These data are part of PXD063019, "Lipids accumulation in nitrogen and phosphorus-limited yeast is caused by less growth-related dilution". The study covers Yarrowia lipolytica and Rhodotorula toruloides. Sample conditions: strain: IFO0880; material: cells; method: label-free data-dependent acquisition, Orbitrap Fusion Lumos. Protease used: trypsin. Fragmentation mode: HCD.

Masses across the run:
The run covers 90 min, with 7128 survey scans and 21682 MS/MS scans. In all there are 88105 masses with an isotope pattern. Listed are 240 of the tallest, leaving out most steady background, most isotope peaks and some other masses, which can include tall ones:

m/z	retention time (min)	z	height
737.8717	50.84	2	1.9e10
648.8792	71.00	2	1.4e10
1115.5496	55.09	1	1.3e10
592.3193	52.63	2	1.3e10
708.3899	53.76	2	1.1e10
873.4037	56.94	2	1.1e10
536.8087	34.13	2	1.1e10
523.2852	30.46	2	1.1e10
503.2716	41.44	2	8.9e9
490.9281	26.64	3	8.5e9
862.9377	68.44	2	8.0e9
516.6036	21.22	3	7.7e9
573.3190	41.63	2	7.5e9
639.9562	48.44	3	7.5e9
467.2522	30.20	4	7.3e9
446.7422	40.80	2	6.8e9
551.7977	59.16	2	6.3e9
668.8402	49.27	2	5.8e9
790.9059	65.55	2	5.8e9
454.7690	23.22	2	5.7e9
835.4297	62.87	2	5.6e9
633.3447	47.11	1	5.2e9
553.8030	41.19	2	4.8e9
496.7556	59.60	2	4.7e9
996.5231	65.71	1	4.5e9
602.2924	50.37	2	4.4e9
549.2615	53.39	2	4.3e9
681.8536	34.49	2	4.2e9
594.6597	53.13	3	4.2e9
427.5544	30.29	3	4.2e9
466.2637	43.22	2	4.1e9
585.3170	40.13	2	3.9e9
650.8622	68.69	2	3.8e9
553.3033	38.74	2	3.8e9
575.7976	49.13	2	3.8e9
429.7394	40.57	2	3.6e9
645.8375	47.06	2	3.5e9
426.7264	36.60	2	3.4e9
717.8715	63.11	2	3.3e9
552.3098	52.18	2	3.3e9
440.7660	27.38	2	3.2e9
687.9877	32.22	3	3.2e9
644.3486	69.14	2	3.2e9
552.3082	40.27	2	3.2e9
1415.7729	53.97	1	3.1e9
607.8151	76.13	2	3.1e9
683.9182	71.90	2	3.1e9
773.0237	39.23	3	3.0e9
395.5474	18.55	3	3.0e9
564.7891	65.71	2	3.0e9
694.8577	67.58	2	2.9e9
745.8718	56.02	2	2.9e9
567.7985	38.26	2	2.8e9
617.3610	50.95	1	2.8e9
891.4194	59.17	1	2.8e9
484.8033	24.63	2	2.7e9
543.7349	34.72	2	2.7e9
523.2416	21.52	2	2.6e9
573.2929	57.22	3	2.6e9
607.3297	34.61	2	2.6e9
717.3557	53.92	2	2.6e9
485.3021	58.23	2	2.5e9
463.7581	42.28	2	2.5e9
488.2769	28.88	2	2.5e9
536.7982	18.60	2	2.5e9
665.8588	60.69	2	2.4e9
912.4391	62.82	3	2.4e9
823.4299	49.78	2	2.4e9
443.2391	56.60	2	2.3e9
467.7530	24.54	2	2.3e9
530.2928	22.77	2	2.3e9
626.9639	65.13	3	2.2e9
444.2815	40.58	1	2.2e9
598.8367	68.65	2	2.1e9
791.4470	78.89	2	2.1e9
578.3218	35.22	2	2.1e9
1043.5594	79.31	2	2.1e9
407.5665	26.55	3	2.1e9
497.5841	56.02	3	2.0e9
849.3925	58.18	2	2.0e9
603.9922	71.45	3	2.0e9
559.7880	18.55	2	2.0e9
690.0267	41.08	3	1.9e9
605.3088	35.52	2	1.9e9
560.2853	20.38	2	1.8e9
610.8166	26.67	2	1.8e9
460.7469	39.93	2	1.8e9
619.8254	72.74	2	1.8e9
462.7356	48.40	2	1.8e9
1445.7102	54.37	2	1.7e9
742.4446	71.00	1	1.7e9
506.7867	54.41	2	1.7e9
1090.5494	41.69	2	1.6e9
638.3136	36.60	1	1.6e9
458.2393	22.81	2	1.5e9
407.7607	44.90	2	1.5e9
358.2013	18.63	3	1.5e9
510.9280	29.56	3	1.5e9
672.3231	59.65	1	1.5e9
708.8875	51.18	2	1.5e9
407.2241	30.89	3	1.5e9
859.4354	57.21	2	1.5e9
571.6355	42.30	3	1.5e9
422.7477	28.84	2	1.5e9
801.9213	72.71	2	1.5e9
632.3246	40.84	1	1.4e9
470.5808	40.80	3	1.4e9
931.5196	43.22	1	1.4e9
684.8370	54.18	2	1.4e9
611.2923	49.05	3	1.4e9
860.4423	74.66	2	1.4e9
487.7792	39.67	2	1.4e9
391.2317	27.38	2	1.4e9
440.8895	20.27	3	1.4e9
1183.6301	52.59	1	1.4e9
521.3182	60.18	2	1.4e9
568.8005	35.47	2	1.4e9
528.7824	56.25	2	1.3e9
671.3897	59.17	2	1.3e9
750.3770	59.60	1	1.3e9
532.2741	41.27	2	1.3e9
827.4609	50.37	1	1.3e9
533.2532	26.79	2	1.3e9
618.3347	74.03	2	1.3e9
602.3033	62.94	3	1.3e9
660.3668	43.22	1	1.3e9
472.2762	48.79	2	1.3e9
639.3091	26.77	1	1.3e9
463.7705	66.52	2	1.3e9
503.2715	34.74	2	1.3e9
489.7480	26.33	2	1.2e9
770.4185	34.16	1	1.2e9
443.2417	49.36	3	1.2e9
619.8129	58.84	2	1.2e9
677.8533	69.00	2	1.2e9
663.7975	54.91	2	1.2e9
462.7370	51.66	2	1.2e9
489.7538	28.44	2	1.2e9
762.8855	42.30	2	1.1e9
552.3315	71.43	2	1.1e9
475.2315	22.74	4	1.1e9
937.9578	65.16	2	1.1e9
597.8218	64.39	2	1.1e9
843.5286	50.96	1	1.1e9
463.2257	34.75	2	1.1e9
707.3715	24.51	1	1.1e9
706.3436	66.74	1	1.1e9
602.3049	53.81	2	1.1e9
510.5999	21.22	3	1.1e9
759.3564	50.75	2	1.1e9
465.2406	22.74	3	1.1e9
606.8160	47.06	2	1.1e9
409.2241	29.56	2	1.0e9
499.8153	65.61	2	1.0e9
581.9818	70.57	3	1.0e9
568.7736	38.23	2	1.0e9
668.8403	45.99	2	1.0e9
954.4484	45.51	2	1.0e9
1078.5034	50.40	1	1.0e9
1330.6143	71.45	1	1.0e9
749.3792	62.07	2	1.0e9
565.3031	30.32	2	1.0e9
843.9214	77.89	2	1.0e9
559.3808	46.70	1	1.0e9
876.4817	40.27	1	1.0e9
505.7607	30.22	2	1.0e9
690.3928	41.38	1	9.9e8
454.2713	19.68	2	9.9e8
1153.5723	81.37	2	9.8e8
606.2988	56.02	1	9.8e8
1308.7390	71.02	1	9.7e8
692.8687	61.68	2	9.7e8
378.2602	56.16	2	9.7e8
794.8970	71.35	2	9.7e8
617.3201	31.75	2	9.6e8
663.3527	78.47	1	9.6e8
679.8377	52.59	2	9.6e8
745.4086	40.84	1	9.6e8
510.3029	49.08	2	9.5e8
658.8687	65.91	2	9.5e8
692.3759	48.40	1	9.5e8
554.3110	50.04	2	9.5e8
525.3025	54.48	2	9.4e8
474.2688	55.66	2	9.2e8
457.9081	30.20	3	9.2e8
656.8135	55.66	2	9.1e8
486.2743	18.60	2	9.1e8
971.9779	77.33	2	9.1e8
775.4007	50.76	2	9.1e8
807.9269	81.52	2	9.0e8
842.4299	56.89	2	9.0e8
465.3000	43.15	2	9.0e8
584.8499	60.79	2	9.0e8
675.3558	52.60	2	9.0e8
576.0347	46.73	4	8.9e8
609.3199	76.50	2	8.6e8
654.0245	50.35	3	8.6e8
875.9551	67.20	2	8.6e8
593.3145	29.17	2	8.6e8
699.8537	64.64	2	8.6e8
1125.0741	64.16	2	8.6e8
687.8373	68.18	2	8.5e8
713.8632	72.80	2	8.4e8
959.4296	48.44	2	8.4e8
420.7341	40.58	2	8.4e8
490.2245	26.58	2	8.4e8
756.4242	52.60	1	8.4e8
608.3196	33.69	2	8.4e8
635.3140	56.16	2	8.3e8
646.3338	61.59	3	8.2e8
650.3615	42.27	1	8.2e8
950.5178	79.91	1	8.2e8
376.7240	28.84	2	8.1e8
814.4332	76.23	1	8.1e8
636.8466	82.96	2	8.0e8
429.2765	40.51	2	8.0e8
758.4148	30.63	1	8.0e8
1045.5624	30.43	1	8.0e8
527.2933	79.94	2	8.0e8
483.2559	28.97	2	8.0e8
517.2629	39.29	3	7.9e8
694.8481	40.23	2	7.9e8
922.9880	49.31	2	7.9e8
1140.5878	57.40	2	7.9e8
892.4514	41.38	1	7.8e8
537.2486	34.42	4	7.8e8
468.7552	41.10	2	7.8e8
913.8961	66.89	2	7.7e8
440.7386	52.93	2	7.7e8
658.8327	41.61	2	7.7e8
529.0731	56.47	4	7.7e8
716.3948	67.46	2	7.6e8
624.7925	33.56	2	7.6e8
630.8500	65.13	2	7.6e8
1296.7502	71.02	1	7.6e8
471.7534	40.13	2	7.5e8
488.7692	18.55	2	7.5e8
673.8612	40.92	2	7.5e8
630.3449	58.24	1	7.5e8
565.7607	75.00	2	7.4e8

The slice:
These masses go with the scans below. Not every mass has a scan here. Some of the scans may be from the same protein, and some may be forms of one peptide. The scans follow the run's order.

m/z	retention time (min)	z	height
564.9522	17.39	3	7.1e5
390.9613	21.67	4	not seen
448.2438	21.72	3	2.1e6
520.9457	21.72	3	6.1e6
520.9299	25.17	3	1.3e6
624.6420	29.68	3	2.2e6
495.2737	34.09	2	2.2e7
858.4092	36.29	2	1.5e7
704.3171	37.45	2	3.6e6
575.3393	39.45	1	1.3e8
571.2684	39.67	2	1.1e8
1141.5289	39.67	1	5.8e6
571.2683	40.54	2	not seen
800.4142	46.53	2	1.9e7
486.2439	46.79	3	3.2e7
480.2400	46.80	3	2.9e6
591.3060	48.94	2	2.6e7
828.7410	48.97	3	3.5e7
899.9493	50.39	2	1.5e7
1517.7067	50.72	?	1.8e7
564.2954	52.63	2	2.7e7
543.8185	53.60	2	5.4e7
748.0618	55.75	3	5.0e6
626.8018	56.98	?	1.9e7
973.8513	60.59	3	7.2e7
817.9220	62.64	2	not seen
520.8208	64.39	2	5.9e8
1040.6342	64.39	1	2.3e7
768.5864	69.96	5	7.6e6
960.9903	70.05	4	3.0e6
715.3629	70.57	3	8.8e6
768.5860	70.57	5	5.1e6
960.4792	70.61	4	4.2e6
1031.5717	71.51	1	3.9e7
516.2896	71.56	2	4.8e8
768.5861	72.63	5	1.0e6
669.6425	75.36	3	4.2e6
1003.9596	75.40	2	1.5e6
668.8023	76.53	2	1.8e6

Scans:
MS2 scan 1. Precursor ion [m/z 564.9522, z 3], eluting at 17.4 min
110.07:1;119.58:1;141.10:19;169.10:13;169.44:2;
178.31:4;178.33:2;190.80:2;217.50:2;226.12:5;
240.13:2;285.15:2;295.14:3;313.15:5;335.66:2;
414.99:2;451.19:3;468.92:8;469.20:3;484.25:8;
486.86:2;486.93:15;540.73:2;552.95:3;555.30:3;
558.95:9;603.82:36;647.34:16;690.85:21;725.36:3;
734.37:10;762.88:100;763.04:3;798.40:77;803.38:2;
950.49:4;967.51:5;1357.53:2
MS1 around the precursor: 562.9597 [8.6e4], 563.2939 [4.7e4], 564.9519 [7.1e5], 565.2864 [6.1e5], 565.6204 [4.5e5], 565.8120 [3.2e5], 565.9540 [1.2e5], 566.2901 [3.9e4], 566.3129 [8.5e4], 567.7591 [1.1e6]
Best candidate: APGSSSPAAPGEGAQRPR (good, 90%)
Fragment ions: 967.51 is y9, 484.25 is y9++, 555.30 is y11++, 603.82 is y12++, 647.34 is y13++, 690.85 is y14++, 734.37 is y15++, 762.88 is y16++, 169.10 is b2, 226.12 is b3, 313.15 is b4, 950.49 is y9-NH3, 725.36 is y15-H2O++, 295.14 is b4-H2O, 469.20 is b6-H2O, 141.10 is a2, 558.95 is precursor-H2O+++, 240.13 is internal PAA

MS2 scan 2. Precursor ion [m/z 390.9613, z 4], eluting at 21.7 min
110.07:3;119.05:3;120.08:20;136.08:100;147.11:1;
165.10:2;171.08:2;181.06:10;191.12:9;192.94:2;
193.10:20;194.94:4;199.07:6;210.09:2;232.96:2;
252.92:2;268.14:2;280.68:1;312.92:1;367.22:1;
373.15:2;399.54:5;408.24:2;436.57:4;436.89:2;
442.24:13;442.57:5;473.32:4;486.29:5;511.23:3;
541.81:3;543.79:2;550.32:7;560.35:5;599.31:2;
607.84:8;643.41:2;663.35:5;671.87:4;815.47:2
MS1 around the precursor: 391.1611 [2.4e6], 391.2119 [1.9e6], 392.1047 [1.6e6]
Best candidate: AFQDQRPGTSGLRK (firm, 99%)
Fragment ions: 147.11 is y1, 473.32 is y4, 560.35 is y5, 280.68 is y5++, 815.47 is y8, 408.24 is y8++, 486.29 is y9++, 550.32 is y10++, 367.22 is y10+++, 607.84 is y11++, 671.87 is y12++, 541.81 is y10-NH3++, 663.35 is y12-NH3++, 191.12 is a2, 120.08 is imm(F)

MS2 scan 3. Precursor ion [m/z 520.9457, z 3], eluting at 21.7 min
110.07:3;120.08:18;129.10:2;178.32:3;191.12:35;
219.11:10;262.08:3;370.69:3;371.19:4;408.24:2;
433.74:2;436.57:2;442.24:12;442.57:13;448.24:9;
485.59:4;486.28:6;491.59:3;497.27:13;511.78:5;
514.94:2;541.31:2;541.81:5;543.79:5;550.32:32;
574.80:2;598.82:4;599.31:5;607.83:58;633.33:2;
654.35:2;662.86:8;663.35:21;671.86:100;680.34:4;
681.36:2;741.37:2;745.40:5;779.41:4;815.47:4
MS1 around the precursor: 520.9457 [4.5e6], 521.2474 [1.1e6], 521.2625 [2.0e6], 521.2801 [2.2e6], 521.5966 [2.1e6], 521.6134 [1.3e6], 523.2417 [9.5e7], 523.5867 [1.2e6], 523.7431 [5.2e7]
Same neutral mass as scan 2, in a different charge state and at about the same time. Recurring here: scan 2's y8, y8++, y10++, y11++ and y12++.
Best candidate: AFQDQRPGTSGLRK (good, 90%)
Fragment ions: 815.47 is y8, 408.24 is y8++, 550.32 is y10++, 607.83 is y11++, 671.86 is y12++, 448.24 is y12+++, 745.40 is y13++, 497.27 is y13+++, 219.11 is b2, 129.10 is y1-H2O, 541.31 is y10-H2O++, 541.81 is y10-NH3++, 598.82 is y11-H2O++, 662.86 is y12-H2O++, 663.35 is y12-NH3++, 191.12 is a2, 120.08 is imm(F)

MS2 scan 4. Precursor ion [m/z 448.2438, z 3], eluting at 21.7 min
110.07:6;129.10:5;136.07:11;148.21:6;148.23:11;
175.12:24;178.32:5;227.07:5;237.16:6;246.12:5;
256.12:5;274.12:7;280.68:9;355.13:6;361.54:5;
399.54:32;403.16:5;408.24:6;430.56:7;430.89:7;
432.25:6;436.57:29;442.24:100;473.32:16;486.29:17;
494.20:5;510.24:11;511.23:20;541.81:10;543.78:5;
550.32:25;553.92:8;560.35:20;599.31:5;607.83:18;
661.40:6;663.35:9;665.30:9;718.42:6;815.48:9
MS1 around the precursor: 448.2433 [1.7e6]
Compared with scan 3, this peptide measures about 218.11 Da lighter. The two peak together, so the shorter may have broken off the longer in the ion source. Shared peaks include scan 3's y8, y8++, y10++ and y11++.
Best candidate: QDQRPGTSGLRK (firm, 99%)
Fragment ions: 473.32 is y4, 237.16 is y4++, 560.35 is y5, 280.68 is y5++, 661.40 is y6, 718.42 is y7, 815.48 is y8, 408.24 is y8++, 486.29 is y9++, 550.32 is y10++, 607.83 is y11++, 129.10 is y1-H2O, 541.81 is y10-NH3++, 227.07 is b2-NH3, 355.13 is b3-NH3, 510.24 is b4-H2O, 511.23 is b4-NH3, 256.12 is b4-NH3++, 665.30 is b6-NH3, 442.24 is precursor-H2O+++

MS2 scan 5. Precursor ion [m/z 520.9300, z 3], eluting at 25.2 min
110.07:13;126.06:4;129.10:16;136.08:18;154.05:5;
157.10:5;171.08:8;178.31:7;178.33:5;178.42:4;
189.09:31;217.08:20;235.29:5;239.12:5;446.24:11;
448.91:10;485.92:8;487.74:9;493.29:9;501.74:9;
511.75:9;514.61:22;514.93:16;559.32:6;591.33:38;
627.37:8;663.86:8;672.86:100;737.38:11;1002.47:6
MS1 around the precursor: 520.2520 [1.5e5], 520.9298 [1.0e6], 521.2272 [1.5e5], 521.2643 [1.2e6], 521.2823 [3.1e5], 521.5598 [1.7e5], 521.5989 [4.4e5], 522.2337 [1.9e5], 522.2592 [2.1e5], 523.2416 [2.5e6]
Best candidate: SEYSLREHIANNK (good, 90%)
Fragment ions: 446.24 is y4, 559.32 is y5, 591.33 is y10++, 672.86 is y11++, 448.91 is y11+++, 737.38 is y12++, 217.08 is b2, 1002.47 is b8, 501.74 is b8++, 129.10 is y1-H2O, 663.86 is y11-H2O++, 189.09 is a2, 514.93 is precursor-H2O+++, 110.07 is imm(H), 136.08 is imm(Y)

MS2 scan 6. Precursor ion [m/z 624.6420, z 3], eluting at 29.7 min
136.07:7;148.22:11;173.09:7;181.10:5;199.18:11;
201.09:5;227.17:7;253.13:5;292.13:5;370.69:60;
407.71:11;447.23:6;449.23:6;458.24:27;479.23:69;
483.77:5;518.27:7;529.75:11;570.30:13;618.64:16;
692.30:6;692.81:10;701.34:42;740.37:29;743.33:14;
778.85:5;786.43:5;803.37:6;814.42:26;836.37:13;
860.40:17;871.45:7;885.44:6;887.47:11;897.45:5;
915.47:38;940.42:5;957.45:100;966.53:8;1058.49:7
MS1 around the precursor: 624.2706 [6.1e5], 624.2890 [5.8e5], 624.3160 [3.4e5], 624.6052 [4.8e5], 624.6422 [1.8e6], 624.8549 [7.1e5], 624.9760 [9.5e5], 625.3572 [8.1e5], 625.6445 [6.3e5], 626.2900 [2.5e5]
Best candidate: RTASPGMLTPGGNNAANSR (good, 90%)
Fragment ions: 447.23 is y4, 518.27 is y5, 803.37 is y8, 860.40 is y9, 957.45 is y10, 479.23 is y10++, 1058.49 is y11, 529.75 is y11++, 570.30 is b6, 701.34 is b7, 814.42 is b8, 407.71 is b8++, 915.47 is b9, 458.24 is b9++, 940.42 is y10-NH3, 897.45 is b9-H2O, 449.23 is b9-H2O++, 786.43 is a8, 887.47 is a9, 618.64 is precursor-H2O+++, 173.09 is internal TA

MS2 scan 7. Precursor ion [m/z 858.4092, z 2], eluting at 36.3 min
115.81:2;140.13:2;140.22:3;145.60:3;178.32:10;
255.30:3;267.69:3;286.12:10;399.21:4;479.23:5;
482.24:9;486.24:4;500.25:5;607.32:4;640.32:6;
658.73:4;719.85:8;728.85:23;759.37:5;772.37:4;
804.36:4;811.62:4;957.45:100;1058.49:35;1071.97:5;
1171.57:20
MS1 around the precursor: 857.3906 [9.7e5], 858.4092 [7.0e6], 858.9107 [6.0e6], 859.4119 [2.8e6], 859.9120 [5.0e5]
Against scan 6, the neutral mass is about 156.10 Da lighter. The peaks in common include that scan's y10, y10++ and y11. Moved by the same mass: that scan's b9 to 759.37 (b8 here).
Best candidate: TASPGMLTPGGNNAANSR (good, 90%)
Fragment ions: 957.45 is y10, 479.23 is y10++, 1058.49 is y11, 1171.57 is y12, 728.85 is y15++, 772.37 is y16++, 759.37 is b8, 500.25 is y5-H2O, 719.85 is y15-H2O++, 640.32 is b7-H2O, 286.12 is internal PGM, 399.21 is internal PGML

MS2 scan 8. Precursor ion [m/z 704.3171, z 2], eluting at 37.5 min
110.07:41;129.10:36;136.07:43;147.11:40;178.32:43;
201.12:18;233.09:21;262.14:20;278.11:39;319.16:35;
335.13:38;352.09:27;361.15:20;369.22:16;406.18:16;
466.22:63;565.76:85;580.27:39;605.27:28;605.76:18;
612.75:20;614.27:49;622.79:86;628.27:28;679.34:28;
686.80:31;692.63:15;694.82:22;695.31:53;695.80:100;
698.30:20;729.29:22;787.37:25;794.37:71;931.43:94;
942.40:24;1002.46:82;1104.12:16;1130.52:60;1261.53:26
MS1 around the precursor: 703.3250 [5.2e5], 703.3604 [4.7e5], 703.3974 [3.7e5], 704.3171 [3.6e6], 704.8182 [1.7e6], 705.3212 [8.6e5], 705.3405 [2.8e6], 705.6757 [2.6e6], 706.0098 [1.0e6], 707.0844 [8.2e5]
Best candidate: YNGAAHDVNFGDK (firm, 99%)
Fragment ions: 147.11 is y1, 262.14 is y2, 319.16 is y3, 466.22 is y4, 580.27 is y5, 679.34 is y6, 794.37 is y7, 931.43 is y8, 1002.46 is y9, 1130.52 is y11, 565.76 is y11++, 622.79 is y12++, 278.11 is b2, 335.13 is b3, 406.18 is b4, 614.27 is b6, 729.29 is b7, 942.40 is b9, 1261.53 is b12, 129.10 is y1-H2O, 695.31 is precursor-H2O++, 695.80 is precursor-NH3++, 110.07 is imm(H), 136.07 is imm(Y)

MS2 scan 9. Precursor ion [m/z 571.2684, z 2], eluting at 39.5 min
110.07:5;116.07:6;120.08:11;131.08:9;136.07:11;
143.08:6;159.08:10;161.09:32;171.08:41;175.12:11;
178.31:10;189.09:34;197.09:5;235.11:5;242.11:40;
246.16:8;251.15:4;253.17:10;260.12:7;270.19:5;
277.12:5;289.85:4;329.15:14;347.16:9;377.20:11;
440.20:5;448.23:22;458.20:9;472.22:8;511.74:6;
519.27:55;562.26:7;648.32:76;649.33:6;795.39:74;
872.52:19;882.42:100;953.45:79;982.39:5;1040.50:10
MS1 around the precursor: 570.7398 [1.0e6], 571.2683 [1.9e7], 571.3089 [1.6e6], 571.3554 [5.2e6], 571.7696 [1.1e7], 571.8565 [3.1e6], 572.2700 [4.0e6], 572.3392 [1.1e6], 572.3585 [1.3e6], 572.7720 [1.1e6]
Best candidate: TSASFEAAMAR (firm, 99%)
Fragment ions: 175.12 is y1, 246.16 is y2, 377.20 is y3, 448.23 is y4, 519.27 is y5, 648.32 is y6, 795.39 is y7, 882.42 is y8, 953.45 is y9, 1040.50 is y10, 189.09 is b2, 260.12 is b3, 347.16 is b4, 511.74 is y10-H2O++, 171.08 is b2-H2O, 242.11 is b3-H2O, 329.15 is b4-H2O, 161.09 is a2, 562.26 is precursor-H2O++, 131.08 is internal SA-CO, 143.08 is internal AA, 159.08 is internal SA, 235.11 is internal SF, 277.12 is internal FE, 120.08 is imm(F)

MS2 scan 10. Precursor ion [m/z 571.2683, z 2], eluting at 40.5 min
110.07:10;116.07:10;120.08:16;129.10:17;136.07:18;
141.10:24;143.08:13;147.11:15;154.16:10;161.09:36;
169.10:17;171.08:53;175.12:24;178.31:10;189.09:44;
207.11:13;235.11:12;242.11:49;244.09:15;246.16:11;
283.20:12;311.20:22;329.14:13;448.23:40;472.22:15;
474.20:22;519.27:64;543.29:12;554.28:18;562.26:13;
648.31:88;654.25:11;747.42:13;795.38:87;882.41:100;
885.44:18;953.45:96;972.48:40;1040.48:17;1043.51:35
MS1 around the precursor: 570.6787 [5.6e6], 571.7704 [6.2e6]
The same precursor as scan 9. Recurring here: that scan's y2, y4, y5, y6, y7, y8, y9 and y10.
Best candidate: TSASFEAAMAR (firm, 99%)
Fragment ions: 175.12 is y1, 246.16 is y2, 448.23 is y4, 519.27 is y5, 648.31 is y6, 795.38 is y7, 882.41 is y8, 953.45 is y9, 1040.48 is y10, 189.09 is b2, 171.08 is b2-H2O, 242.11 is b3-H2O, 329.14 is b4-H2O, 161.09 is a2, 562.26 is precursor-H2O++, 143.08 is internal AA, 207.11 is internal SF-CO, 235.11 is internal SF, 120.08 is imm(F)

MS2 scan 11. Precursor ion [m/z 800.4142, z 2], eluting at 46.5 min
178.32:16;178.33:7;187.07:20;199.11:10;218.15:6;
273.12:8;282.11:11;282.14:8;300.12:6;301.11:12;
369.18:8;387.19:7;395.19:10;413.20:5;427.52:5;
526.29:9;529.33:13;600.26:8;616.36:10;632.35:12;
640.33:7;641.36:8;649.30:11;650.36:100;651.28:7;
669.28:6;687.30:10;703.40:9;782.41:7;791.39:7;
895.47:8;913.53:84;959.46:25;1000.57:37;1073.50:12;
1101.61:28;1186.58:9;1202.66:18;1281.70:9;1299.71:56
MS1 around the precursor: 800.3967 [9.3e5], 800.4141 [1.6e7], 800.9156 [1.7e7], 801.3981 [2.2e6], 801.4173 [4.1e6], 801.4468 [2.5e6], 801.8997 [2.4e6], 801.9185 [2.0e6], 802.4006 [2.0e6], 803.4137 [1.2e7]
Best candidate: GGGEPTTSPLSSPTLAK (firm, 99%)
Fragment ions: 218.15 is y2, 529.33 is y5, 616.36 is y6, 703.40 is y7, 913.53 is y9, 1000.57 is y10, 1101.61 is y11, 1202.66 is y12, 1299.71 is y13, 650.36 is y13++, 301.11 is b4, 600.26 is b7, 687.30 is b8, 1281.70 is y13-H2O, 641.36 is y13-H2O++, 669.28 is b8-H2O, 273.12 is a4, 187.07 is internal GE, 199.11 is internal PT, 387.19 is internal PTTS
Further peaks fit a co-eluting peptide: DPSIINPAAAPM(ox)SNGK/2 at m/z 799.89, with 413.20 is b4, 526.29 is b5, 959.46 is y10, 1073.50 is y11, 1186.58 is y12

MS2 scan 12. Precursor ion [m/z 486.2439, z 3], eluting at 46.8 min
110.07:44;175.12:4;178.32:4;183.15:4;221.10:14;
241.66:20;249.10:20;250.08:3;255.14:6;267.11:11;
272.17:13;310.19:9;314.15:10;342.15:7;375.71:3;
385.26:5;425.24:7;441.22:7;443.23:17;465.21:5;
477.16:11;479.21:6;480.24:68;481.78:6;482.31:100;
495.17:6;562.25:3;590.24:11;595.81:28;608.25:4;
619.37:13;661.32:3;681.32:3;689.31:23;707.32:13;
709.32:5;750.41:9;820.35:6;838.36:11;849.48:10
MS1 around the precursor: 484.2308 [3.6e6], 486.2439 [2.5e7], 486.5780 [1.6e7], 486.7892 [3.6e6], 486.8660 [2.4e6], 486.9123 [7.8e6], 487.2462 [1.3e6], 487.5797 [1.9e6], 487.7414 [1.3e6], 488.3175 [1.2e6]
Best candidate: EHC(nem)IVMHPLPR (firm, 99%)
Fragment ions: 175.12 is y1, 272.17 is y2, 385.26 is y3, 482.31 is y4, 241.66 is y4++, 619.37 is y5, 310.19 is y5++, 750.41 is y6, 375.71 is y6++, 849.48 is y7, 425.24 is y7++, 481.78 is y8++, 595.81 is y9++, 443.23 is y10+++, 267.11 is b2, 495.17 is b3, 608.25 is b4, 707.32 is b5, 838.36 is b6, 255.14 is y2-NH3, 249.10 is b2-H2O, 477.16 is b3-H2O, 590.24 is b4-H2O, 689.31 is b5-H2O, 820.35 is b6-H2O, 479.21 is b7-H2O++, 480.24 is precursor-H2O+++, 314.15 is internal C(nem)I-CO, 342.15 is internal C(nem)I, 441.22 is internal C(nem)IV, 110.07 is imm(H)

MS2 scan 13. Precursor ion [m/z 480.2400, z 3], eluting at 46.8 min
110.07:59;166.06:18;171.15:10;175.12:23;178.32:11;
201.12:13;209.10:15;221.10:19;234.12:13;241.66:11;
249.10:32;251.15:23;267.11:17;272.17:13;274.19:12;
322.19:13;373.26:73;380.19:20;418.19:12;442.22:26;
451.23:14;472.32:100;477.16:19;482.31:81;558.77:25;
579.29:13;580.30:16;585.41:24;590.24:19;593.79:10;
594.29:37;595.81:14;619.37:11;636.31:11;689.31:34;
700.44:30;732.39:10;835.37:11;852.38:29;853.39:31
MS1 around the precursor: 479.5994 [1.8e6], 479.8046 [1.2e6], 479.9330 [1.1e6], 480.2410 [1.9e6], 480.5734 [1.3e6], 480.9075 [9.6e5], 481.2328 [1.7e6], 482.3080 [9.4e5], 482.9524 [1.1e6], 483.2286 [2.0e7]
Best candidate: (pyro)-EHC(nem)IVMHPLPR (tentative, 40%); alternatively none of these (tentative, 60%)
Fragment ions: 175.12 is y1, 272.17 is y2, 482.31 is y4, 241.66 is y4++, 619.37 is y5, 595.81 is y9++, 249.10 is b2, 477.16 is b3, 590.24 is b4, 689.31 is b5, 221.10 is a2, 110.07 is imm(H)

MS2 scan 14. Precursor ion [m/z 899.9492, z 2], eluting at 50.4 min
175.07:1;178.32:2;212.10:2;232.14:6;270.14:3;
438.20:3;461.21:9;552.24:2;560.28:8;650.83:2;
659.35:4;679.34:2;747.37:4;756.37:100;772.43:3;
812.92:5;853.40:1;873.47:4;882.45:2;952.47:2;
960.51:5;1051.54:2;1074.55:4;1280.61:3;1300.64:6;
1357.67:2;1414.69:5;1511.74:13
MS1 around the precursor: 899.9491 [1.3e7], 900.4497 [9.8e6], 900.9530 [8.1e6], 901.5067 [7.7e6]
Best candidate: SSIPGGPENSTLVVGGDGR (firm, 99%)
Fragment ions: 232.14 is y2, 461.21 is y5, 560.28 is y6, 659.35 is y7, 772.43 is y8, 873.47 is y9, 960.51 is y10, 1074.55 is y11, 1300.64 is y13, 650.83 is y13++, 1357.67 is y14, 679.34 is y14++, 1414.69 is y15, 1511.74 is y16, 756.37 is y16++, 812.92 is y17++, 175.07 is b2, 747.37 is y16-H2O++, 270.14 is b3-H2O, 212.10 is internal PGG, 438.20 is internal PGGPE, 552.24 is internal PGGPEN

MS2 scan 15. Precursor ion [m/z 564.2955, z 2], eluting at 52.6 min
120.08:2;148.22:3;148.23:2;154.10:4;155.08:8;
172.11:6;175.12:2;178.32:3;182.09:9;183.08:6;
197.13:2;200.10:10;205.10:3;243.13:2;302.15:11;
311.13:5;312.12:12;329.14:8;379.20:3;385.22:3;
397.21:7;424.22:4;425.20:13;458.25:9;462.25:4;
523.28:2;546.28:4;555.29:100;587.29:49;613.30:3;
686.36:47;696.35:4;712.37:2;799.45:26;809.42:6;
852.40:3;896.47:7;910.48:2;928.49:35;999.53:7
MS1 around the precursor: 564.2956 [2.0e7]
Best candidate: QAAFAYLTSR (good, 90%)
Fragment ions: 175.12 is y1, 928.49 is y8, 999.53 is y9, 200.10 is b2, 910.48 is y8-H2O, 182.09 is b2-H2O, 183.08 is b2-NH3, 172.11 is a2, 555.29 is precursor-H2O++, 120.08 is imm(F)

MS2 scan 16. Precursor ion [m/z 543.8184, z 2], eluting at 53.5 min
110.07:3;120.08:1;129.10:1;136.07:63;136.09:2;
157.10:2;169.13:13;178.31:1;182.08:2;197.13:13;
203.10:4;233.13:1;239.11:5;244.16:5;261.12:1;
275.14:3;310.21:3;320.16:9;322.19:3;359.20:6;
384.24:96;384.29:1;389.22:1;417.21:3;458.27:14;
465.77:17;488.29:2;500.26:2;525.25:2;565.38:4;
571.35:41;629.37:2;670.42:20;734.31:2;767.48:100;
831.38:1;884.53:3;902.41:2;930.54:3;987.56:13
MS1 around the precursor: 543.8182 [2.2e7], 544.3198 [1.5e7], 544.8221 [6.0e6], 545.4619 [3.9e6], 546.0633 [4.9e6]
Best candidate: VGYPVLVRPS (firm, 99%)
Fragment ions: 203.10 is y2, 359.20 is y3, 458.27 is y4, 571.35 is y5, 670.42 is y6, 767.48 is y7, 384.24 is y7++, 930.54 is y8, 465.77 is y8++, 987.56 is y9, 157.10 is b2, 320.16 is b3, 417.21 is b4, 629.37 is b6, 884.53 is b8, 129.10 is a2, 389.22 is a4, 169.13 is internal PV-CO, 197.13 is internal PV, 233.13 is internal YP-CO, 261.12 is internal YP, 310.21 is internal PVL, 565.38 is internal PVLVR, 136.07 is imm(Y)

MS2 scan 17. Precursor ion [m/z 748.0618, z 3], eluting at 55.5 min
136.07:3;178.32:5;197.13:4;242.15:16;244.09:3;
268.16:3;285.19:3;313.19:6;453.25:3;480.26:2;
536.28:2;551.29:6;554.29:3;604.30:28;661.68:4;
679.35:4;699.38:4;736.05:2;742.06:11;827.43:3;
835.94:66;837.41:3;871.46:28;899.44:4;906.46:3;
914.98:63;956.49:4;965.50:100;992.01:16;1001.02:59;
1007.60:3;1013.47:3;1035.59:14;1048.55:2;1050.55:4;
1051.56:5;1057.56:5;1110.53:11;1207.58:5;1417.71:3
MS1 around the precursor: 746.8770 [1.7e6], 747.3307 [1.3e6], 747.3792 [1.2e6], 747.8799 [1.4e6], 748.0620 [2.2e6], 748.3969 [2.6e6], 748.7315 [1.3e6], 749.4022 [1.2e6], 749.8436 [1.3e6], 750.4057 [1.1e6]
Best candidate: GALATSAPRPLPPNGYQAFASR (firm, 99%)
Fragment ions: 480.26 is y4, 551.29 is y5, 679.35 is y6, 899.44 is y8, 1013.47 is y9, 1110.53 is y10, 1207.58 is y11, 604.30 is y11++, 1417.71 is y13, 835.94 is y15++, 871.46 is y16++, 914.98 is y17++, 965.50 is y18++, 1001.02 is y19++, 1057.56 is y20++, 242.15 is b3, 313.19 is b4, 1035.59 is b11, 827.43 is y15-NH3++, 906.46 is y17-NH3++, 956.49 is y18-H2O++, 992.01 is y19-H2O++, 1048.55 is y20-H2O++, 554.29 is b7-H2O, 453.25 is b10-NH3++, 285.19 is a4, 1007.60 is a11, 742.06 is precursor-H2O+++, 136.07 is imm(Y)

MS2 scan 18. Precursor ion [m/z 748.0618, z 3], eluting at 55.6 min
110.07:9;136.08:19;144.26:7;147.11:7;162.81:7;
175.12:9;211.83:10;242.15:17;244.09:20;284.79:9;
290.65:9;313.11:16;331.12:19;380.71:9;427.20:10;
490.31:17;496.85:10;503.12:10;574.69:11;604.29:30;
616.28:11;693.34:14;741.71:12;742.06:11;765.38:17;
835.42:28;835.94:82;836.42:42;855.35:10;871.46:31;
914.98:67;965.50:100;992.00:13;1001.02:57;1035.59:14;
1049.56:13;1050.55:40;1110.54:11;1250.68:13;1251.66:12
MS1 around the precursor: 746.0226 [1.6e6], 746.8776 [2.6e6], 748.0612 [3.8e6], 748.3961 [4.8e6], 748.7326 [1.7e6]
Same precursor as scan 17 and at about the same time. The peaks in common include that scan's b11, y10, y11++, y15++, y16++, y17++, y18++ and y19++.
Best candidate: GALATSAPRPLPPNGYQAFASR (good, 90%)
Fragment ions: 175.12 is y1, 1110.54 is y10, 604.29 is y11++, 835.94 is y15++, 871.46 is y16++, 914.98 is y17++, 965.50 is y18++, 1001.02 is y19++, 242.15 is b3, 1035.59 is b11, 992.00 is y19-H2O++, 742.06 is precursor-H2O+++, 136.08 is imm(Y)

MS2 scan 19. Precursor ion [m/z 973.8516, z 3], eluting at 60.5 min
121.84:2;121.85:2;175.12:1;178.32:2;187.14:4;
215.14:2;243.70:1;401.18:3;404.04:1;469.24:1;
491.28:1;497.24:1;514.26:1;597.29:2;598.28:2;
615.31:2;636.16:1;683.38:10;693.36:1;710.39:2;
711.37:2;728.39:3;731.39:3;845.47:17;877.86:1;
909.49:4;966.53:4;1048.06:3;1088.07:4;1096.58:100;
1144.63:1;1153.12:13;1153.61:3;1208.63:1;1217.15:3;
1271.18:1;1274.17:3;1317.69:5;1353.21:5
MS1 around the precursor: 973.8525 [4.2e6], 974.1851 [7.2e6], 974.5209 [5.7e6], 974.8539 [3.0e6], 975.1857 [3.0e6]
Best candidate: TIASNQLPYNQPQVPSSIPRPANTGLR (firm, 99%)
Fragment ions: 175.12 is y1, 491.28 is y9++, 683.38 is y13++, 845.47 is y16++, 909.49 is y17++, 966.53 is y18++, 1048.06 is y19++, 1153.12 is y21++, 1217.15 is y22++, 1274.17 is y23++, 1317.69 is y24++, 1353.21 is y25++, 215.14 is b2, 615.31 is b6, 728.39 is b7, 1096.58 is b20++, 1144.63 is y21-NH3++, 1208.63 is y22-NH3++, 469.24 is b5-H2O, 597.29 is b6-H2O, 598.28 is b6-NH3, 710.39 is b7-H2O, 711.37 is b7-NH3, 1088.07 is b20-NH3++, 187.14 is a2, 401.18 is internal ASNQ

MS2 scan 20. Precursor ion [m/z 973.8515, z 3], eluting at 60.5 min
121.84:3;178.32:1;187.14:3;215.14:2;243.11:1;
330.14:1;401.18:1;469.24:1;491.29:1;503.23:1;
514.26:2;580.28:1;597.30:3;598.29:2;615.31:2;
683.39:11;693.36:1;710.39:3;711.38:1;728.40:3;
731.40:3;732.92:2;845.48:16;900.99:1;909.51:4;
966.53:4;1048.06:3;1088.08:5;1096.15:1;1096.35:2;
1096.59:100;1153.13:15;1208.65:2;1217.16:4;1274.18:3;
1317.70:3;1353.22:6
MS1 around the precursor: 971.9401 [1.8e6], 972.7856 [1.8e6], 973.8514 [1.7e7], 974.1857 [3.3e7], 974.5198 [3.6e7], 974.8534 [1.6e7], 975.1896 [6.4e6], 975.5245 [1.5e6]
Same precursor as scan 19 and at about the same time. Recurring here: that scan's y17++, y18++, y19++, y21++, y22++, y23++, y24++ and y25++.
Best candidate: TIASNQLPYNQPQVPSSIPRPANTGLR (firm, 99%)
Fragment ions: 491.29 is y9++, 683.39 is y13++, 732.92 is y14++, 845.48 is y16++, 909.51 is y17++, 966.53 is y18++, 1048.06 is y19++, 1153.13 is y21++, 1217.16 is y22++, 1274.18 is y23++, 1317.70 is y24++, 1353.22 is y25++, 215.14 is b2, 615.31 is b6, 728.40 is b7, 1096.59 is b20++, 900.99 is y17-NH3++, 1208.65 is y22-NH3++, 469.24 is b5-H2O, 597.30 is b6-H2O, 598.29 is b6-NH3, 710.39 is b7-H2O, 711.38 is b7-NH3, 1088.08 is b20-NH3++, 187.14 is a2, 243.11 is internal NQ, 330.14 is internal SNQ, 401.18 is internal ASNQ, 503.23 is internal PYNQ

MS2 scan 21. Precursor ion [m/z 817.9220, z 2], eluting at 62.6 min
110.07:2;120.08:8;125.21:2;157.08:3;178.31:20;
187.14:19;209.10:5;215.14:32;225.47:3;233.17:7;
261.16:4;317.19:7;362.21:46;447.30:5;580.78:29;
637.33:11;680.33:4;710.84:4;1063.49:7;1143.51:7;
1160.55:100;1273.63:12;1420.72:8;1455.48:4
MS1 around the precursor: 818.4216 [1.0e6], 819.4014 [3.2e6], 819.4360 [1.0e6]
Best candidate: TLFLPSQNLSASNDK (good, 90%)
Fragment ions: 1063.49 is y10, 1160.55 is y11, 580.78 is y11++, 1273.63 is y12, 637.33 is y12++, 1420.72 is y13, 215.14 is b2, 362.21 is b3, 1143.51 is y11-NH3, 187.14 is a2, 233.17 is internal LF-CO, 261.16 is internal LF, 120.08 is imm(F)

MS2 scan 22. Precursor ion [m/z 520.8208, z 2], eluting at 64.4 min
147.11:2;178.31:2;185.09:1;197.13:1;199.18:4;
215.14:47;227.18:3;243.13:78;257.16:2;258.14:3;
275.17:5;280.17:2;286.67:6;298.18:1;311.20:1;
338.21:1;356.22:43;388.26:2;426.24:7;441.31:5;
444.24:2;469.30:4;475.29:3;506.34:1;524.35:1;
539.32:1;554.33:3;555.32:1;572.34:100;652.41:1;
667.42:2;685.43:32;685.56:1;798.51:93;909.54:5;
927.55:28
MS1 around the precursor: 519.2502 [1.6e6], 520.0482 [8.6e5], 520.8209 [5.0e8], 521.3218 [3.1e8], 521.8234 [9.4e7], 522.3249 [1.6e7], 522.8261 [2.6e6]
Best candidate: IELLPSIQK (firm, 99%)
Fragment ions: 147.11 is y1, 275.17 is y2, 388.26 is y3, 475.29 is y4, 572.34 is y5, 286.67 is y5++, 685.43 is y6, 798.51 is y7, 927.55 is y8, 243.13 is b2, 356.22 is b3, 469.30 is b4, 257.16 is y2-H2O, 258.14 is y2-NH3, 554.33 is y5-H2O, 555.32 is y5-NH3, 667.42 is y6-H2O, 909.54 is y8-H2O, 338.21 is b3-H2O, 215.14 is a2, 441.31 is a4, 185.09 is internal PS, 199.18 is internal LL-CO, 227.18 is internal LL, 280.17 is internal LPS-H2O, 298.18 is internal LPS, 426.24 is internal PSIQ

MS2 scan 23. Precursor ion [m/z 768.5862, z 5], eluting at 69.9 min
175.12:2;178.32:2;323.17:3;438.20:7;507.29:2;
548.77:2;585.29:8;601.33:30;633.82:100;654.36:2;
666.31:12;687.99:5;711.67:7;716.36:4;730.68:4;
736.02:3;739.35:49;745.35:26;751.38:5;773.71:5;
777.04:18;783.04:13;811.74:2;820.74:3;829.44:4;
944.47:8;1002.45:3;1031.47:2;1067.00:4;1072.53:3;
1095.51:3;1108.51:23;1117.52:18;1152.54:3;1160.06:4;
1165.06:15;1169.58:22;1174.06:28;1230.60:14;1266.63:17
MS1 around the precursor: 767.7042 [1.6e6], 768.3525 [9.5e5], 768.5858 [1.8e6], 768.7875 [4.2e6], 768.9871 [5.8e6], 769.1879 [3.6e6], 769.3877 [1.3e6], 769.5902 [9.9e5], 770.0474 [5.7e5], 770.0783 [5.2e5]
Best candidate: LVMHYVSEHVENAGVHSGDATLILPPQDLDPETVR (good, 90%)
Fragment ions: 175.12 is y1, 601.33 is y5, 716.36 is y6, 829.44 is y7, 944.47 is y8, 1072.53 is y9, 1169.58 is y10, 585.29 is y10++, 1266.63 is y11, 633.82 is y11++, 548.77 is b9++, 1031.47 is b19++, 687.99 is b19+++, 1067.00 is b20++, 711.67 is b20+++, 1117.52 is b21++, 745.35 is b21+++, 1174.06 is b22++, 783.04 is b22+++, 1230.60 is b23++, 820.74 is b23+++, 1108.51 is b21-H2O++, 1165.06 is b22-H2O++, 323.17 is internal PPQ, 438.20 is internal PPQD, 666.31 is internal PPQDLD

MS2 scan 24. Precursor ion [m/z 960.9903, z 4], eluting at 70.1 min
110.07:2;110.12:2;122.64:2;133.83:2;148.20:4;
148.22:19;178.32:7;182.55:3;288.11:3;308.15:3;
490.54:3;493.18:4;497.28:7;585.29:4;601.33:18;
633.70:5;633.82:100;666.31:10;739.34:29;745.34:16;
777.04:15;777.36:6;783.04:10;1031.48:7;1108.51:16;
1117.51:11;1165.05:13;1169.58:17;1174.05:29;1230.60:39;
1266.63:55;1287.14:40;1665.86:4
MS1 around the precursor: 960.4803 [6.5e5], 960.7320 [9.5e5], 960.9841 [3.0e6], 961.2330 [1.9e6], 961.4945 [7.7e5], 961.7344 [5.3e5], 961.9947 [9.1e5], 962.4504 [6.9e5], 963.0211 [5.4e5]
Best candidate: LVMHYVSEHVENAGVHSGDATLILPPQDLDPETVR via the M+2 peak (tentative, 60%); alternatively none of these (tentative, 40%)
Fragment ions: 601.33 is y5, 1169.58 is y10, 585.29 is y10++, 1266.63 is y11, 633.82 is y11++, 1031.48 is b19++, 1117.51 is b21++, 745.34 is b21+++, 1174.05 is b22++, 783.04 is b22+++, 1230.60 is b23++, 1287.14 is b24++, 1108.51 is b21-H2O++, 1165.05 is b22-H2O++, 666.31 is internal PPQDLD, 110.07 is imm(H)

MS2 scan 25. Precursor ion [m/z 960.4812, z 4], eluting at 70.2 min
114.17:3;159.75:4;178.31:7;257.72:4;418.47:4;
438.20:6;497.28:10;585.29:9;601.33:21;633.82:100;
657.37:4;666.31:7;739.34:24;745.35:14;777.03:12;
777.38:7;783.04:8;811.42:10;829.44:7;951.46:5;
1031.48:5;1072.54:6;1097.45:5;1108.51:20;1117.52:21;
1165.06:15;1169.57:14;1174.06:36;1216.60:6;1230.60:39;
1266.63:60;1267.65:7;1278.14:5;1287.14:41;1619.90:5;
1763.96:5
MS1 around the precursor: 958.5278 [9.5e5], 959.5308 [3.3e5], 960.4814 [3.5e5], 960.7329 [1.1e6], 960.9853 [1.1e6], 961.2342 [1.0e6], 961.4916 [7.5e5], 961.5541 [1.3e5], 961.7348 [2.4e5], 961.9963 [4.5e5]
Same neutral mass as scan 23, in a different charge state and at about the same time. Recurring here: that scan's b22+++, b23++, y5, y7, y10, y10++, y11 and y11++.
Best candidate: LVMHYVSEHVENAGVHSGDATLILPPQDLDPETVR (good, 90%)
Fragment ions: 601.33 is y5, 829.44 is y7, 1169.57 is y10, 585.29 is y10++, 1266.63 is y11, 633.82 is y11++, 1117.52 is b21++, 745.35 is b21+++, 1174.06 is b22++, 783.04 is b22+++, 1230.60 is b23++, 1287.14 is b24++, 811.42 is y7-H2O, 1108.51 is b21-H2O++, 1278.14 is b24-H2O++, 666.31 is internal PPQDLD

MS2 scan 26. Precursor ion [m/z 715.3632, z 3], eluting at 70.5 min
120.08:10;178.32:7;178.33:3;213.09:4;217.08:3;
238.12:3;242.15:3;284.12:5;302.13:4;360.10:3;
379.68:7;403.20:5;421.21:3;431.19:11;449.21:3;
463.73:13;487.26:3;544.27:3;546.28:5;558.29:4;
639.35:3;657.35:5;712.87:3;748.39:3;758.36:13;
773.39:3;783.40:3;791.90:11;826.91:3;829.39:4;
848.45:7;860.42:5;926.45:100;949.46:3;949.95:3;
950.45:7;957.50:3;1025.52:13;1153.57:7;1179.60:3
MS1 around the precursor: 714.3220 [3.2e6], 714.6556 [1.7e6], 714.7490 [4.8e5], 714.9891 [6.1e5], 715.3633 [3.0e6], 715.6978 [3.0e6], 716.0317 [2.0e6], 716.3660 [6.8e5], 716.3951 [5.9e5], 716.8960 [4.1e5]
Best candidate: ETAFLSAASLQVPAPDYHAR (firm, 99%)
Fragment ions: 546.28 is y4, 758.36 is y6, 379.68 is y6++, 829.39 is y7, 926.45 is y8, 463.73 is y8++, 1025.52 is y9, 1153.57 is y10, 712.87 is y13++, 748.39 is y14++, 791.90 is y15++, 848.45 is y16++, 957.50 is y18++, 302.13 is b3, 449.21 is b4, 949.95 is b18++, 213.09 is b2-H2O, 284.12 is b3-H2O, 431.19 is b4-H2O, 544.27 is b5-H2O, 773.39 is b8-H2O, 860.42 is b9-H2O, 421.21 is a4, 242.15 is internal LQ, 120.08 is imm(F)

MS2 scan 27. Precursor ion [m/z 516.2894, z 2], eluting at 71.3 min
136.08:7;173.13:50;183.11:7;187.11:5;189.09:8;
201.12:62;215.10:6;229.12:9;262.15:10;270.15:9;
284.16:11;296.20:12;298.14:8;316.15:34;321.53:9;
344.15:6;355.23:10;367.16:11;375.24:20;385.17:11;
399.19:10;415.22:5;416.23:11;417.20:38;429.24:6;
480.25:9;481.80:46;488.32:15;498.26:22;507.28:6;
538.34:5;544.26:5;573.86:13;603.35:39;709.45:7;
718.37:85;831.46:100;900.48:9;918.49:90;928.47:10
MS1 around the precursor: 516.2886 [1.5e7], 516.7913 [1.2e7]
Best candidate: LSLDDIISR (firm, 99%)
Fragment ions: 262.15 is y2, 375.24 is y3, 488.32 is y4, 603.35 is y5, 718.37 is y6, 831.46 is y7, 416.23 is y7++, 918.49 is y8, 201.12 is b2, 429.24 is b4, 544.26 is b5, 900.48 is y8-H2O, 183.11 is b2-H2O, 296.20 is b3-H2O, 173.13 is a2, 507.28 is precursor-H2O++, 229.12 is internal LD, 298.14 is internal SLD-H2O, 316.15 is internal SLD, 344.15 is internal LDD

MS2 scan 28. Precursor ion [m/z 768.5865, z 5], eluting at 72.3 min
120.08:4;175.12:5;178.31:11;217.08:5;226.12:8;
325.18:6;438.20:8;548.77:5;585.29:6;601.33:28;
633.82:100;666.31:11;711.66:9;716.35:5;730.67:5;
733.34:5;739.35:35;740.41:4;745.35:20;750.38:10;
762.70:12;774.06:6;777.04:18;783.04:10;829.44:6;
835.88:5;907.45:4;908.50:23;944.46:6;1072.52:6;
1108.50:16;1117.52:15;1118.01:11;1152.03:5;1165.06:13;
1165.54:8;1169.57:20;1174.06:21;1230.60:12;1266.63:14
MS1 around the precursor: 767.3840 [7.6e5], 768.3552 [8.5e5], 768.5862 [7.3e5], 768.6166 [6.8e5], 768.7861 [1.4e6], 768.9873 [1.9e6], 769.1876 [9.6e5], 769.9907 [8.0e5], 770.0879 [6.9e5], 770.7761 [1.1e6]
The same neutral mass as scan 25, at another charge, but 2 min later. The peaks in common include that scan's b22+++, b23++, y5, y7, y10, y10++, y11 and y11++.
Best candidate: LVMHYVSEHVENAGVHSGDATLILPPQDLDPETVR (good, 90%)
Fragment ions: 175.12 is y1, 601.33 is y5, 716.35 is y6, 829.44 is y7, 944.46 is y8, 1072.52 is y9, 1169.57 is y10, 585.29 is y10++, 1266.63 is y11, 633.82 is y11++, 548.77 is b9++, 711.66 is b20+++, 1117.52 is b21++, 745.35 is b21+++, 1174.06 is b22++, 783.04 is b22+++, 1230.60 is b23++, 1108.50 is b21-H2O++, 1165.06 is b22-H2O++, 1165.54 is b22-NH3++, 217.08 is internal SE, 226.12 is internal PQ, 438.20 is internal PPQD, 666.31 is internal PPQDLD

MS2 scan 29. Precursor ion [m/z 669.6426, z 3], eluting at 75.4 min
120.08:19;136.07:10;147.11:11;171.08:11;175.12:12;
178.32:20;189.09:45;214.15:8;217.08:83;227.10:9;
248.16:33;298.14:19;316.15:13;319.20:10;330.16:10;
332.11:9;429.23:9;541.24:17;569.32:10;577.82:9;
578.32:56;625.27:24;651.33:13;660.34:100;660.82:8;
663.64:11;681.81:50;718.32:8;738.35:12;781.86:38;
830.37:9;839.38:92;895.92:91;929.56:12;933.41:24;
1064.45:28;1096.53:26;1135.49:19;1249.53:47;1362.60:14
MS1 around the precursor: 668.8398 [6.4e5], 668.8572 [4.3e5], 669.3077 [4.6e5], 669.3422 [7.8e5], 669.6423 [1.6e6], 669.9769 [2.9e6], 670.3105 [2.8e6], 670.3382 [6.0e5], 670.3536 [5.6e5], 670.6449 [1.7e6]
Best candidate: SEIDSLINAMSQSHMDTK (firm, 99%)
Fragment ions: 147.11 is y1, 248.16 is y2, 316.15 is y5++, 718.32 is y6, 933.41 is y8, 1064.45 is y9, 1135.49 is y10, 1249.53 is y11, 625.27 is y11++, 1362.60 is y12, 681.81 is y12++, 738.35 is y13++, 781.86 is y14++, 839.38 is y15++, 895.92 is y16++, 217.08 is b2, 330.16 is b3, 830.37 is y15-H2O++, 189.09 is a2, 663.64 is precursor-H2O+++, 429.23 is internal IDSL

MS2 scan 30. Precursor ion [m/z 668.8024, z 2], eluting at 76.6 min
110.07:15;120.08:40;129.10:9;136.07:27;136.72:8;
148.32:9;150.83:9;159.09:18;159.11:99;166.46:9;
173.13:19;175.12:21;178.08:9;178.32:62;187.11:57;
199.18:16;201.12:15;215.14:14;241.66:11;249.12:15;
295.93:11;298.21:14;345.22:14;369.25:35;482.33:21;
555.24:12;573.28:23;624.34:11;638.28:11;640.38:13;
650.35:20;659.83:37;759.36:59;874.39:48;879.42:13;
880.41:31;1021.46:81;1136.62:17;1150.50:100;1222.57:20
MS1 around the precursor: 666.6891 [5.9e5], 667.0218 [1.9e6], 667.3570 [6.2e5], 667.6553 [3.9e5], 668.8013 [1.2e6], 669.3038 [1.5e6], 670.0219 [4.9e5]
Best candidate: SVEFDWC(nem)AVR (firm, 99%)
Fragment ions: 175.12 is y1, 345.22 is y3, 573.28 is y4, 759.36 is y5, 874.39 is y6, 1021.46 is y7, 1150.50 is y8, 187.11 is b2, 159.11 is a2, 120.08 is imm(F), 159.09 is imm(W)

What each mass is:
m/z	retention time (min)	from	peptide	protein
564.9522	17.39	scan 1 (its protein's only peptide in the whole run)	APGSSSPAAPGEGAQRPR	Small ribosomal subunit protein bS18m (A0A0K3C6N7) (rests on one peptide)
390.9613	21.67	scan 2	AFQDQRPGTSGLRK	phosphoglucomutase (alpha-D-glucose-1,6-bisphosphate-dependent) (A0A0K3CLR6)
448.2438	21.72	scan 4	QDQRPGTSGLRK	phosphoglucomutase (alpha-D-glucose-1,6-bisphosphate-dependent) (A0A0K3CLR6)
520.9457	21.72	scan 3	AFQDQRPGTSGLRK	phosphoglucomutase (alpha-D-glucose-1,6-bisphosphate-dependent) (A0A0K3CLR6)
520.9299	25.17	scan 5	SEYSLREHIANNK	Ammonium-dependent carbamoyl phosphate synthetase (A0A2T0A411)
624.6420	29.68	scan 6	RTASPGMLTPGGNNAANSR	CCCH zinc finger and SMR domain containing protein (A0A2T0AHS7)
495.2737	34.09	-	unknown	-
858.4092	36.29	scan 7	TASPGMLTPGGNNAANSR	CCCH zinc finger and SMR domain containing protein (A0A2T0AHS7)
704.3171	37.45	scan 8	YNGAAHDVNFGDK	Ammonium-dependent carbamoyl phosphate synthetase (A0A2T0A411)
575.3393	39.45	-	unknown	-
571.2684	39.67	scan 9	TSASFEAAMAR	Ammonium-dependent carbamoyl phosphate synthetase (A0A2T0A411)
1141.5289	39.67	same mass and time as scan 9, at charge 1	TSASFEAAMAR	Ammonium-dependent carbamoyl phosphate synthetase (A0A2T0A411)
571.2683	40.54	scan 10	TSASFEAAMAR	Ammonium-dependent carbamoyl phosphate synthetase (A0A2T0A411)
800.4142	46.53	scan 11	GGGEPTTSPLSSPTLAK	BY PROTMAP: gi|472583857|gb|EMS21473.1| two-component system, chemotaxis family, sensor kinase Cph1 [Rhodosporidium toruloides NP11] gi|647403657|emb|CDR49748.1| RHTO0S31e00738g1_1 [Rhodosporidium... (A0A0K3CR20)
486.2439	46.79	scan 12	EHC(nem)IVMHPLPR	Ammonium-dependent carbamoyl phosphate synthetase (A0A2T0A411)
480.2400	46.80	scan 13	(pyro)-EHC(nem)IVMHPLPR (only a guess)	Ammonium-dependent carbamoyl phosphate synthetase (A0A2T0A411), if the peptide is right
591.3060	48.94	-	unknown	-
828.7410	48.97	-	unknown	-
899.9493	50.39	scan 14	SSIPGGPENSTLVVGGDGR	phosphoglucomutase (alpha-D-glucose-1,6-bisphosphate-dependent) (A0A0K3CLR6)
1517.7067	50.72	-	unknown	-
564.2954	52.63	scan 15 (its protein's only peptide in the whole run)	QAAFAYLTSR	Cleft lip and palate associated transmembrane protein (A0A0K3CK40) (rests on one peptide)
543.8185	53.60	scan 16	VGYPVLVRPS	Ammonium-dependent carbamoyl phosphate synthetase (A0A2T0A411)
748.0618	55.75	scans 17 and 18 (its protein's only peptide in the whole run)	GALATSAPRPLPPNGYQAFASR	Uncharacterized protein (A0A0K3C9V5) (rests on one peptide)
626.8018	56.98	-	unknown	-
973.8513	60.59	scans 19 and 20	TIASNQLPYNQPQVPSSIPRPANTGLR	Kinetochore protein NDC80 (A0A0K3CC27)
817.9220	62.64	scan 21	TLFLPSQNLSASNDK	Ammonium-dependent carbamoyl phosphate synthetase (A0A2T0A411)
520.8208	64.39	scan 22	IELLPSIQK	Ammonium-dependent carbamoyl phosphate synthetase (A0A2T0A411)
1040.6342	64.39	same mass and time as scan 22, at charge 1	IELLPSIQK	Ammonium-dependent carbamoyl phosphate synthetase (A0A2T0A411)
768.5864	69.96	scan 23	LVMHYVSEHVENAGVHSGDATLILPPQDLDPETVR	Ammonium-dependent carbamoyl phosphate synthetase (A0A2T0A411)
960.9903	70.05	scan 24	LVMHYVSEHVENAGVHSGDATLILPPQDLDPETVR via the M+2 peak (uncertain)	Ammonium-dependent carbamoyl phosphate synthetase (A0A2T0A411), if the peptide is right
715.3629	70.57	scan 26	ETAFLSAASLQVPAPDYHAR	Kinetochore protein NDC80 (A0A0K3CC27)
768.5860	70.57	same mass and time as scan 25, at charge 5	LVMHYVSEHVENAGVHSGDATLILPPQDLDPETVR	Ammonium-dependent carbamoyl phosphate synthetase (A0A2T0A411)
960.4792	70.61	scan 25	LVMHYVSEHVENAGVHSGDATLILPPQDLDPETVR	Ammonium-dependent carbamoyl phosphate synthetase (A0A2T0A411)
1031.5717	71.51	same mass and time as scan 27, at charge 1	LSLDDIISR	Ammonium-dependent carbamoyl phosphate synthetase (A0A2T0A411)
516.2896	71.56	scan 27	LSLDDIISR	Ammonium-dependent carbamoyl phosphate synthetase (A0A2T0A411)
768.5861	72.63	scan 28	LVMHYVSEHVENAGVHSGDATLILPPQDLDPETVR	Ammonium-dependent carbamoyl phosphate synthetase (A0A2T0A411)
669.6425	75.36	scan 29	SEIDSLINAMSQSHMDTK	BY PROTMAP: gi|472583857|gb|EMS21473.1| two-component system, chemotaxis family, sensor kinase Cph1 [Rhodosporidium toruloides NP11] gi|647403657|emb|CDR49748.1| RHTO0S31e00738g1_1 [Rhodosporidium... (A0A0K3CR20)
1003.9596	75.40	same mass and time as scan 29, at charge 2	SEIDSLINAMSQSHMDTK	BY PROTMAP: gi|472583857|gb|EMS21473.1| two-component system, chemotaxis family, sensor kinase Cph1 [Rhodosporidium toruloides NP11] gi|647403657|emb|CDR49748.1| RHTO0S31e00738g1_1 [Rhodosporidium... (A0A0K3CR20)
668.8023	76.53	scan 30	SVEFDWC(nem)AVR	Ammonium-dependent carbamoyl phosphate synthetase (A0A2T0A411)

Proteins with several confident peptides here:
- Scans 2, 3, 4 and 14: 3 peptides of phosphoglucomutase (alpha-D-glucose-1,6-bisphosphate-dependent) (FGENESH: predicted gene_11.240, A0A0K3CLR6). These scans cover residues 1233-1246 and 1266-1284 of its 2206 residues.
- Scans 5, 8, 9, 10, 12, 16, 21, 22, 23, 25, 27, 28 and 30: 10 peptides of Ammonium-dependent carbamoyl phosphate synthetase (AAT19DRAFT_16681, A0A2T0A411). These scans cover residues 967-979, 994-1003, 1127-1136, 1192-1226, 1373-1381, 1423-1435, 1599-1613, 1757-1765, 2002-2012 and 2203-2213 of its 2253 residues. Scans 13 and 24 may belong here too.
- Scans 6 and 7: 2 peptides of CCCH zinc finger and SMR domain containing protein (AAT19DRAFT_8627, A0A2T0AHS7). These scans cover residues 189-207 of its 977 residues.
- Scans 11 and 29: 2 peptides of BY PROTMAP: gi|472583857|gb|EMS21473.1| two-component system, chemotaxis family, sensor kinase Cph1 [Rhodosporidium toruloides NP11] gi|647403657|emb|CDR49748.1| RHTO0S31e00738g1_1 [Rhodosporidium... (FGENESH: predicted gene_16.39, A0A0K3CR20). These scans cover residues 1279-1296 and 1356-1372 of its 1634 residues.
- Scans 19, 20 and 26: 2 peptides of Kinetochore protein NDC80 (FGENESH: predicted gene_3.484, A0A0K3CC27). These scans cover residues 7-33 and 307-326 of its 739 residues.